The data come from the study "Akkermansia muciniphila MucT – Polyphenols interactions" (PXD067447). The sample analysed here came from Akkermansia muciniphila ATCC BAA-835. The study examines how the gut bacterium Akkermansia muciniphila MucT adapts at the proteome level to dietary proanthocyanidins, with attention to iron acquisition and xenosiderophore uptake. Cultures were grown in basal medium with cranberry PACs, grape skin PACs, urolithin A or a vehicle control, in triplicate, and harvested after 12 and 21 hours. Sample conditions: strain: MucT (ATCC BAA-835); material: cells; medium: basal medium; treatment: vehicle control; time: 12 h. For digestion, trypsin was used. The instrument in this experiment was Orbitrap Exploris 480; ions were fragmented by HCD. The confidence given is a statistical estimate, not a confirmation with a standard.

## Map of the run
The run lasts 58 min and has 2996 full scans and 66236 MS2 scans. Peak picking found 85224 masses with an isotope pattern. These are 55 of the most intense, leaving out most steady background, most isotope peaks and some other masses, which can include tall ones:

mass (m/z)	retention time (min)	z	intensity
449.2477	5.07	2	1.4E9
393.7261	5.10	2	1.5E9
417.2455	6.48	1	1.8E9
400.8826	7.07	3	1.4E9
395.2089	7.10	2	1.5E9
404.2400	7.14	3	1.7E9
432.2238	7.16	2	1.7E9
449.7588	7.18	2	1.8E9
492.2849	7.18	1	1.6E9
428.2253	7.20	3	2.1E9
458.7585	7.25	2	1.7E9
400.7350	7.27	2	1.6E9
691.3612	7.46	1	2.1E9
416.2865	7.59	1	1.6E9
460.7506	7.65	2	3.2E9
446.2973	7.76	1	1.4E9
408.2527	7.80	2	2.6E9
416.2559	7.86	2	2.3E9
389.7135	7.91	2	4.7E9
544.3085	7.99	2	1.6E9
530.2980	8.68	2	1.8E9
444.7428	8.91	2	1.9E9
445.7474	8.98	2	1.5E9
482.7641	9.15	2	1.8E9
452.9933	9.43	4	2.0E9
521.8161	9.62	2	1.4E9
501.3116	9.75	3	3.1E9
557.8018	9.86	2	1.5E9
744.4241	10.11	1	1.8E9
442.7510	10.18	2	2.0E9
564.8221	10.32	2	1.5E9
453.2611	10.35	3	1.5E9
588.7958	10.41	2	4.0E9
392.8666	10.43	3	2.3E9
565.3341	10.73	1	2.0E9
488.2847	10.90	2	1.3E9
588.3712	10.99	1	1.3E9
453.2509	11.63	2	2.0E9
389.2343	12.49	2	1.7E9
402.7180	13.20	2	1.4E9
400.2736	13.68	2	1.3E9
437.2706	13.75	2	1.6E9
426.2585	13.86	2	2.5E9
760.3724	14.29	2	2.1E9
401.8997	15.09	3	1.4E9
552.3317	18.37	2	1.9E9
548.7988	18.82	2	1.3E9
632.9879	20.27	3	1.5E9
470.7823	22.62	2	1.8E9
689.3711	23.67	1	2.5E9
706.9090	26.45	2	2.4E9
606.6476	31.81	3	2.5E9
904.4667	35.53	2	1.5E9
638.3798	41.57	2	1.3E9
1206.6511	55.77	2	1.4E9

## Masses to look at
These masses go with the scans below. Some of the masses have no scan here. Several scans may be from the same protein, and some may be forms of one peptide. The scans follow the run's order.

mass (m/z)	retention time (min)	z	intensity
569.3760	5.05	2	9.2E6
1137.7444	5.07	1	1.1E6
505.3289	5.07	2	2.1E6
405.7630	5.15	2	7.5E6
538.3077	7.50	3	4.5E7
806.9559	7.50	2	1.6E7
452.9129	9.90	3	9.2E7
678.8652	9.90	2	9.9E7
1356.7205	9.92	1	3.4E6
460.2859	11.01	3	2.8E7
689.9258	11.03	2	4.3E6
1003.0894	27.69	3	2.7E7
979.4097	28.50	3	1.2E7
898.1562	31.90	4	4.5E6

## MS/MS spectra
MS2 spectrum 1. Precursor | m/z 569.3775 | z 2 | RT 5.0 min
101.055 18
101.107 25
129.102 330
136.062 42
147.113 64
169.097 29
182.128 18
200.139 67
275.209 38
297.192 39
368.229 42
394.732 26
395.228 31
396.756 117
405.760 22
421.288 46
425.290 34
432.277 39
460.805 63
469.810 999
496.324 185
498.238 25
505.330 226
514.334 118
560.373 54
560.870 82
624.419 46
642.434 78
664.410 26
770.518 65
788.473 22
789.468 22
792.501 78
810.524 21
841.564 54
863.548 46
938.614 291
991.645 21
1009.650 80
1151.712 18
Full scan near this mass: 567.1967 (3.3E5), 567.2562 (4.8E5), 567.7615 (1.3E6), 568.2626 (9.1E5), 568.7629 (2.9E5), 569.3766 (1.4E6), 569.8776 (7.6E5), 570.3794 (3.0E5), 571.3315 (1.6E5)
Proposed peptide: KAPAKKPAAKK, 0.99
From: Uncharacterized protein (Amuc_0222, B2UMB6)
Annotated peaks:
* 101.107 = a1
* 129.102 = y1-H2O
* 147.113 = y1
* 169.097 = int(AP)
* 182.128 = b2-H2O
* 200.139 = b2
* 275.209 = y2
* 297.192 = b3
* 368.229 = b4
* 396.756 = b8++
* 421.288 = y8++
* 425.290 = int(PAKK)
* 432.277 = b9++
* 469.810 = y9++
* 496.324 = b5
* 505.330 = y10++
* 514.334 = y5
* 560.373 = p-H2O++
* 560.870 = p-NH3++
* 624.419 = b6
* 642.434 = y6
* 770.518 = y7
* 792.501 = b8
* 841.564 = y8
* 863.548 = b9
* 938.614 = y9
* 991.645 = b10
* 1009.650 = y10

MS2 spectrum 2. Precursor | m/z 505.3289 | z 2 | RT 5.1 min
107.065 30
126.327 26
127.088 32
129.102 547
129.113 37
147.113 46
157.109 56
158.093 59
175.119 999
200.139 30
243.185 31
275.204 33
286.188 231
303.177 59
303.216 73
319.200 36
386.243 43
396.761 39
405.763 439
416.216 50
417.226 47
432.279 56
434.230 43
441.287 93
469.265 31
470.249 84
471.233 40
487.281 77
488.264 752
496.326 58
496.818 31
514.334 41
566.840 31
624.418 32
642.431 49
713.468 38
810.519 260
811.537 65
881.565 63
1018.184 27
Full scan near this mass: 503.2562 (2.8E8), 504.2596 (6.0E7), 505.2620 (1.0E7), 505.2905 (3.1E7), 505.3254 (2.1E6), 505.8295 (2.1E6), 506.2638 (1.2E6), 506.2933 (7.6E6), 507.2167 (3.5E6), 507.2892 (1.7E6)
Relative to scan 1, the neutral mass is about 128.10 Da lighter. Shared peaks include that scan's b2, b5, b6, b8++, b9++ and y1. Moved by the same mass: that scan's y5 to 386.243 (y4 here), y6 to 514.334 (y5 here), y7 to 642.431 (y6 here), y8 to 713.468 (y7 here), y9 to 810.519 (y8 here).
Proposed peptide: KAPAKKPAAK, 0.99
From: Uncharacterized protein (Amuc_0222, B2UMB6)
Annotated peaks:
* 129.102 = y1-H2O
* 147.113 = y1
* 200.139 = b2
* 386.243 = y4
* 396.761 = b8++
* 405.763 = y8++
* 432.279 = b9++
* 441.287 = y9++
* 496.326 = b5
* 496.818 = p-NH3++
* 514.334 = y5
* 624.418 = b6
* 642.431 = y6
* 713.468 = y7
* 810.519 = y8
* 881.565 = y9

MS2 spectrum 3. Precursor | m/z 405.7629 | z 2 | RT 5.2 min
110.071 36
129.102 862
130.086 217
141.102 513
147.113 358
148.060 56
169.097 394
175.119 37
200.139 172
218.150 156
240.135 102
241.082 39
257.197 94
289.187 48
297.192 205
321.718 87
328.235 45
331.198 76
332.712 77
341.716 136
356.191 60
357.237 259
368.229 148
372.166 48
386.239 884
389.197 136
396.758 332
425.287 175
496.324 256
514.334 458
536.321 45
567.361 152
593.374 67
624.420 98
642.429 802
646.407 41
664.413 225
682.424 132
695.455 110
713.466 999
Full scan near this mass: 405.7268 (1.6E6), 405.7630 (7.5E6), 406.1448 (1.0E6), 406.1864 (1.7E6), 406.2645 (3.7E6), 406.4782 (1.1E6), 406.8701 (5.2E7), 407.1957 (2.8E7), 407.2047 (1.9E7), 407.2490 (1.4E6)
Against scan 2, this peptide measures about 199.13 Da lighter. Recurring here: that scan's y1, y4, y5, y6 and y7. Shifted by that mass, divided by the ion's charge: that scan's b5 to 297.192 (b3 here), b6 to 425.287 (b4 here), b9++ to 332.712 (b7++ here).
Proposed peptide: PAKKPAAK, 0.99
From: Uncharacterized protein (Amuc_0222, B2UMB6)
Annotated peaks:
* 129.102 = y1-H2O
* 130.086 = y1-NH3
* 141.102 = a2
* 147.113 = y1
* 169.097 = b2
* 200.139 = y2-H2O
* 218.150 = y2
* 240.135 = int(PAA)
* 257.197 = int(KK)
* 289.187 = y3
* 297.192 = b3
* 321.718 = y6++
* 328.235 = int(AKK)
* 332.712 = b7++
* 357.237 = y7++
* 368.229 = y4-H2O
* 386.239 = y4
* 396.758 = p-H2O++
* 425.287 = b4
* 514.334 = y5
* 593.374 = b6
* 642.429 = y6
* 646.407 = b7-H2O
* 664.413 = b7
* 713.466 = y7

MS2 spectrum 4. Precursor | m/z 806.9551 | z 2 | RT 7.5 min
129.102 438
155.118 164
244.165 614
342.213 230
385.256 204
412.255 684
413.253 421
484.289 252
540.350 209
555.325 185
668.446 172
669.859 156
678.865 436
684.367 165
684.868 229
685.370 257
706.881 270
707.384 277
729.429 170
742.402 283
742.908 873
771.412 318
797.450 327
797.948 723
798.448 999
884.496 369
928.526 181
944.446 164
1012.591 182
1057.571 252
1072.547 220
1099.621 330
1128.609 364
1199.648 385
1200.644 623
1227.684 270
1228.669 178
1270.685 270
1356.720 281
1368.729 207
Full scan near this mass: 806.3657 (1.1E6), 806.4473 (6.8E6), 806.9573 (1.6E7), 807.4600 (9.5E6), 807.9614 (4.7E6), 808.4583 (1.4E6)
Proposed peptide: KKEQSKLNSNAPIR, 0.90
From: Uncharacterized protein (Amuc_0222, B2UMB6)
Annotated peaks:
* 385.256 = y3
* 669.859 = y12-H2O++
* 678.865 = y12++
* 729.429 = b6
* 742.908 = y13++
* 771.412 = y7
* 797.948 = p-H2O++
* 798.448 = p-NH3++
* 884.496 = y8
* 1012.591 = y9
* 1099.621 = y10
* 1227.684 = y11
* 1228.669 = b11
* 1356.720 = y12
Another precursor seems to contribute: KAAAAAAEMEKKPAPK (2+), giving y2 244.165, b4 342.213, y4 412.255, b5 413.253, b6 484.289, y5 540.350, b7 555.325, y6 668.446, b8 684.367, y8 928.526, b10 944.446, y9 1057.571, b11 1072.547, y10 1128.609, y11 1199.648, b12 1200.644, y12 1270.685, b14 1368.729

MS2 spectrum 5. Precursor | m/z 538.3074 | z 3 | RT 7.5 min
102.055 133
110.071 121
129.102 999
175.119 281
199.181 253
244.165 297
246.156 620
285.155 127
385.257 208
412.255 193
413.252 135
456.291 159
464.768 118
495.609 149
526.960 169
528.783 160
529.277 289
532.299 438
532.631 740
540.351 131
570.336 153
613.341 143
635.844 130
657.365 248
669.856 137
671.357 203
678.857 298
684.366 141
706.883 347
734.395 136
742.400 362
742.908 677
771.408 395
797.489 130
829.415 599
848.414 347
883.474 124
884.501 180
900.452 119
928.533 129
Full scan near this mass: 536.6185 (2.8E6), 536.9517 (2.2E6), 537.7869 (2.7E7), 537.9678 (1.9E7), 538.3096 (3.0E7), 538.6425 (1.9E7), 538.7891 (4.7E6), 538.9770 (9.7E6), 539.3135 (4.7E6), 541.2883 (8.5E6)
Same neutral mass as scan 4, at another charge and at about the same time. Shared peaks include scan 4's y3, y7, y8, y12++ and y13++.
Proposed peptide: KKEQSKLNSNAPIR, 0.99
From: Uncharacterized protein (Amuc_0222, B2UMB6)
Annotated peaks:
* 102.055 = imm(E)
* 129.102 = b2++
* 175.119 = y1
* 385.257 = y3
* 456.291 = y4
* 495.609 = y13+++
* 532.299 = p-H2O+++
* 532.631 = p-NH3+++
* 570.336 = y5
* 657.365 = y6
* 669.856 = y12-H2O++
* 678.857 = y12++
* 734.395 = y13-NH3++
* 742.908 = y13++
* 771.408 = y7
* 884.501 = y8

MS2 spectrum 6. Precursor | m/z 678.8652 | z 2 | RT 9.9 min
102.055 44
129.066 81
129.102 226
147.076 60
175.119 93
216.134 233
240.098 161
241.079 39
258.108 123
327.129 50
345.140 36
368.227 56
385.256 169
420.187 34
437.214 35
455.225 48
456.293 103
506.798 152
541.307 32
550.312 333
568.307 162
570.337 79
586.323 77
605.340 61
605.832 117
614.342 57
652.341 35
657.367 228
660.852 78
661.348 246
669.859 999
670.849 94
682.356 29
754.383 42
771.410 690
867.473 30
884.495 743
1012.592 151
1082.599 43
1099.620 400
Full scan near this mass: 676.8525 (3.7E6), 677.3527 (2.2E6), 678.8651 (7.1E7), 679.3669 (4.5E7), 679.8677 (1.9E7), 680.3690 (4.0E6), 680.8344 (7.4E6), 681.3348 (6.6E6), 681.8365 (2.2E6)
Relative to scan 4, the neutral mass is about 256.18 Da lighter. The peaks in common include that scan's y3, y7, y8, y9 and y10.
Proposed peptide: EQSKLNSNAPIR, 0.99
From: Uncharacterized protein (Amuc_0222, B2UMB6)
Annotated peaks:
* 102.055 = a1
* 175.119 = y1
* 216.134 = int(SK)
* 240.098 = b2-H2O
* 241.079 = b2-NH3
* 258.108 = b2
* 327.129 = b3-H2O
* 345.140 = b3
* 368.227 = y3-NH3
* 385.256 = y3
* 455.225 = b4-H2O
* 456.293 = y4
* 506.798 = y9++
* 541.307 = y10-H2O++
* 550.312 = y10++
* 568.307 = b5-H2O
* 570.337 = y5
* 586.323 = b5
* 605.340 = y11-H2O++
* 605.832 = y11-NH3++
* 614.342 = y11++
* 657.367 = y6
* 669.859 = p-H2O++
* 682.356 = b6-H2O
* 754.383 = y7-NH3
* 771.410 = y7
* 867.473 = y8-NH3
* 884.495 = y8
* 1012.592 = y9
* 1082.599 = y10-NH3
* 1099.620 = y10

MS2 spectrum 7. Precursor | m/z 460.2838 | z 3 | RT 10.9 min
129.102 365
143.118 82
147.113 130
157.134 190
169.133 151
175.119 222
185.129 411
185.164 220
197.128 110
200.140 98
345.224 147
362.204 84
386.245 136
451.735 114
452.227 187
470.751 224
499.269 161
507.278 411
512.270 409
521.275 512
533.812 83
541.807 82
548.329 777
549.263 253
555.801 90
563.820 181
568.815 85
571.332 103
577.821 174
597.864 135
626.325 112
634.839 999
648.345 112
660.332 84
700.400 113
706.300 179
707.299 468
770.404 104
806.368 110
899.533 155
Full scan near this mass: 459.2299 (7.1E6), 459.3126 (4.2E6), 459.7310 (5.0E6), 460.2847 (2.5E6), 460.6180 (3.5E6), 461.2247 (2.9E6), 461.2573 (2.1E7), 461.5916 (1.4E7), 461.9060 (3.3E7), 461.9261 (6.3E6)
Proposed peptide: LAVPVAKDAKPAAK, 0.90
From: Uncharacterized protein (Amuc_0222, B2UMB6)
Annotated peaks:
* 129.102 = y1-H2O
* 147.113 = y1
* 157.134 = a2
* 185.129 = b2
* 200.140 = y2-H2O
* 386.245 = y4
* 548.329 = y11++
* 597.864 = y12++
* 700.400 = y7
* 899.533 = y9

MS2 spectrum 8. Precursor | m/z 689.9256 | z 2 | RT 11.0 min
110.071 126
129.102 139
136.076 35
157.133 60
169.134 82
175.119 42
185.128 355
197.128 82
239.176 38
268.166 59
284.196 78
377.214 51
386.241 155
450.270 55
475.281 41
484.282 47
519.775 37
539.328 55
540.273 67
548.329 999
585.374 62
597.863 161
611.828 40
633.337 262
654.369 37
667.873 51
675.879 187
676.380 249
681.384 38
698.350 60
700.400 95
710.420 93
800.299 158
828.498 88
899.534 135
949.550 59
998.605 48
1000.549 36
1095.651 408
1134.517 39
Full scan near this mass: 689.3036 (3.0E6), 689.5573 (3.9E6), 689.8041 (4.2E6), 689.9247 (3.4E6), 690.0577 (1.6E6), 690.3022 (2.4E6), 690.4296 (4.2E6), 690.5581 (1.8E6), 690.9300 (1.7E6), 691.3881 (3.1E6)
Same neutral mass as scan 7, at another charge and at about the same time. The peaks in common include that scan's b2, y4, y7, y9, y11++ and y12++.
Proposed peptide: LAVPVAKDAKPAAK, 0.99
From: Uncharacterized protein (Amuc_0222, B2UMB6)
Annotated peaks:
* 129.102 = y1-H2O
* 157.133 = a2
* 169.134 = int(VP-CO)
* 185.128 = b2
* 197.128 = int(VP)
* 268.166 = int(AVP)
* 284.196 = b3
* 386.241 = y4
* 450.270 = y9++
* 539.328 = y11-H2O++
* 548.329 = y11++
* 585.374 = y6
* 597.863 = y12++
* 700.400 = y7
* 828.498 = y8
* 899.534 = y9
* 998.605 = y10
* 1095.651 = y11

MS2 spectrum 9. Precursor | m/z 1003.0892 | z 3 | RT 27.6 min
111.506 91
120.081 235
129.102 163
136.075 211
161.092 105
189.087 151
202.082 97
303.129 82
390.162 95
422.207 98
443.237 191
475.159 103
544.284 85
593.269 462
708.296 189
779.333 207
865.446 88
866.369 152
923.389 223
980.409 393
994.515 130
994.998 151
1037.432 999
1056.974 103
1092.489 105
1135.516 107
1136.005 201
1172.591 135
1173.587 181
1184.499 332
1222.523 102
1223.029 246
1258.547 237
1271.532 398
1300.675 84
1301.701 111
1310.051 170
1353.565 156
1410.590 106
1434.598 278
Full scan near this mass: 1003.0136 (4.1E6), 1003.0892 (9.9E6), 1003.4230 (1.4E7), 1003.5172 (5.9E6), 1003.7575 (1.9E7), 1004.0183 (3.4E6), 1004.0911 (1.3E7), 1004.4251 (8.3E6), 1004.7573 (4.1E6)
Proposed peptide: STNSCAC(pam)SASTDKFVYSFGGGSADGNGSMK, 0.70
From: Pyruvate, phosphate dikinase (Amuc_1974, B2UNS1), if the peptide is right
Annotated peaks:
* 120.081 = imm(F)
* 129.102 = y1-H2O
* 136.075 = imm(Y)
* 161.092 = a2
* 189.087 = b2
* 202.082 = int(NS)
* 303.129 = b3
* 390.162 = b4
* 422.207 = y4
* 475.159 = b5-H2O
* 593.269 = y6
* 708.296 = y7
* 779.333 = y8
* 866.369 = y9
* 923.389 = y10
* 980.409 = y11
* 1037.432 = y12
* 1184.499 = y13
* 1222.523 = y24++
* 1223.029 = y24++ iso1
* 1271.532 = y14
* 1434.598 = y15

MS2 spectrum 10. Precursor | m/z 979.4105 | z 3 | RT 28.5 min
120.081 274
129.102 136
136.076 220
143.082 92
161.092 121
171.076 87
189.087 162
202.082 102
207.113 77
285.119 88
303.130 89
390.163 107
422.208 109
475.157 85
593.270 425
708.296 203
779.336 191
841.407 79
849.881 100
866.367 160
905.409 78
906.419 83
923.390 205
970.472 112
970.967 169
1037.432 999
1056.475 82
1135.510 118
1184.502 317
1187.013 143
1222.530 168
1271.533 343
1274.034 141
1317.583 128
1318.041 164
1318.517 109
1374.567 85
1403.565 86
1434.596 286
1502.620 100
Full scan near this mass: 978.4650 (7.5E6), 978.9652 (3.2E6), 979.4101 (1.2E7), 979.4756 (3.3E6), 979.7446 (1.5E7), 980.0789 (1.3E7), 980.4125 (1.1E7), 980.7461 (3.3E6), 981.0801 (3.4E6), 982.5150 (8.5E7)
Proposed peptide: STNSCACSASTDKFVYSFGGGSADGNGSMK, 0.99
From: Pyruvate, phosphate dikinase (Amuc_1974, B2UNS1)
Annotated peaks:
* 120.081 = imm(F)
* 129.102 = y1-H2O
* 136.076 = imm(Y)
* 161.092 = a2
* 171.076 = b2-H2O
* 189.087 = b2
* 202.082 = int(NS)
* 285.119 = b3-H2O
* 303.130 = b3
* 390.163 = b4
* 422.208 = y4
* 475.157 = b5-H2O
* 593.270 = y6
* 708.296 = y7
* 779.336 = y8
* 866.367 = y9
* 923.390 = y10
* 1037.432 = y12
* 1056.475 = y21++
* 1135.510 = y23++
* 1184.502 = y13
* 1187.013 = y24++
* 1222.530 = y25++
* 1271.533 = y14
* 1274.034 = y26++
* 1374.567 = y28++
* 1403.565 = b14
* 1434.596 = y15
* 1502.620 = b15

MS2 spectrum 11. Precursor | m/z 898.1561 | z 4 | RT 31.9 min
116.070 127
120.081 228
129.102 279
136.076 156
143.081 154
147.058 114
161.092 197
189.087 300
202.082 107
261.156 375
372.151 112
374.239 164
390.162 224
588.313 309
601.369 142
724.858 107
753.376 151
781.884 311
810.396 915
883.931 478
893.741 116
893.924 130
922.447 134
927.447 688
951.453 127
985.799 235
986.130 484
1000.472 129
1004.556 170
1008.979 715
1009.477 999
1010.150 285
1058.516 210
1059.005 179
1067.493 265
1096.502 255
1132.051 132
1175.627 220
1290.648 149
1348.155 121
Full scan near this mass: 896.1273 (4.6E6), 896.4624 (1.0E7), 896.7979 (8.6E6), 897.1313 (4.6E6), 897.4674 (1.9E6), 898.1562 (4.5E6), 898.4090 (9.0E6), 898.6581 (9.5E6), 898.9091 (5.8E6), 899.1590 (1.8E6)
Proposed peptide: STNSC(pam)ACSASTDKFVYSFGGGSADGNGSMKNLLGGK, 0.65
From: Pyruvate, phosphate dikinase (Amuc_1974, B2UNS1), if the peptide is right
Annotated peaks:
* 120.081 = imm(F)
* 129.102 = y1-H2O
* 136.076 = imm(Y)
* 161.092 = a2
* 189.087 = b2
* 202.082 = int(NS)
* 261.156 = y3
* 372.151 = b4-H2O
* 374.239 = y4
* 390.162 = b4
* 588.313 = y12++
* 601.369 = y6
* 724.858 = y15++
* 753.376 = y16++
* 781.884 = y17++
* 810.396 = y18++
* 883.931 = y19++
* 922.447 = y28+++
* 927.447 = y20++
* 951.453 = y29+++
* 985.799 = y30+++
* 986.130 = y30+++ iso1
* 1000.472 = y21-NH3++
* 1004.556 = y10
* 1008.979 = y21++
* 1009.477 = y31+++
* 1058.516 = y22++
* 1067.493 = y32+++
* 1096.502 = y33+++
* 1132.051 = y23++
* 1175.627 = y12
* 1290.648 = y13

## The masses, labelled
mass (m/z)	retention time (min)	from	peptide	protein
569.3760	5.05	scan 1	KAPAKKPAAKK	Uncharacterized protein (B2UMB6)
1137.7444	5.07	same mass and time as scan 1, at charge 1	KAPAKKPAAKK	Uncharacterized protein (B2UMB6)
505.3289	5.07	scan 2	KAPAKKPAAK	Uncharacterized protein (B2UMB6)
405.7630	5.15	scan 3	PAKKPAAK	Uncharacterized protein (B2UMB6)
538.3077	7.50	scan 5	KKEQSKLNSNAPIR	Uncharacterized protein (B2UMB6)
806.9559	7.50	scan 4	KKEQSKLNSNAPIR	Uncharacterized protein (B2UMB6)
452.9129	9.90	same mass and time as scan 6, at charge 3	EQSKLNSNAPIR	Uncharacterized protein (B2UMB6)
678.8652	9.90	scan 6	EQSKLNSNAPIR	Uncharacterized protein (B2UMB6)
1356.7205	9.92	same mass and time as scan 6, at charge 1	EQSKLNSNAPIR	Uncharacterized protein (B2UMB6)
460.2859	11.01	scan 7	LAVPVAKDAKPAAK	Uncharacterized protein (B2UMB6)
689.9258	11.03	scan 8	LAVPVAKDAKPAAK	Uncharacterized protein (B2UMB6)
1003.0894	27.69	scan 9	STNSCAC(pam)SASTDKFVYSFGGGSADGNGSMK (uncertain)	Pyruvate, phosphate dikinase (B2UNS1), if the peptide is right
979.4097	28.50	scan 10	STNSCACSASTDKFVYSFGGGSADGNGSMK	Pyruvate, phosphate dikinase (B2UNS1)
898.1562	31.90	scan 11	STNSC(pam)ACSASTDKFVYSFGGGSADGNGSMKNLLGGK (uncertain)	Pyruvate, phosphate dikinase (B2UNS1), if the peptide is right

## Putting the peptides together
- Scans 1, 2, 3, 4, 5, 6, 7 and 8: 6 peptides of Uncharacterized protein (Amuc_0222, B2UMB6). These scans cover residues 21-48 and 73-83 of its 90 residues.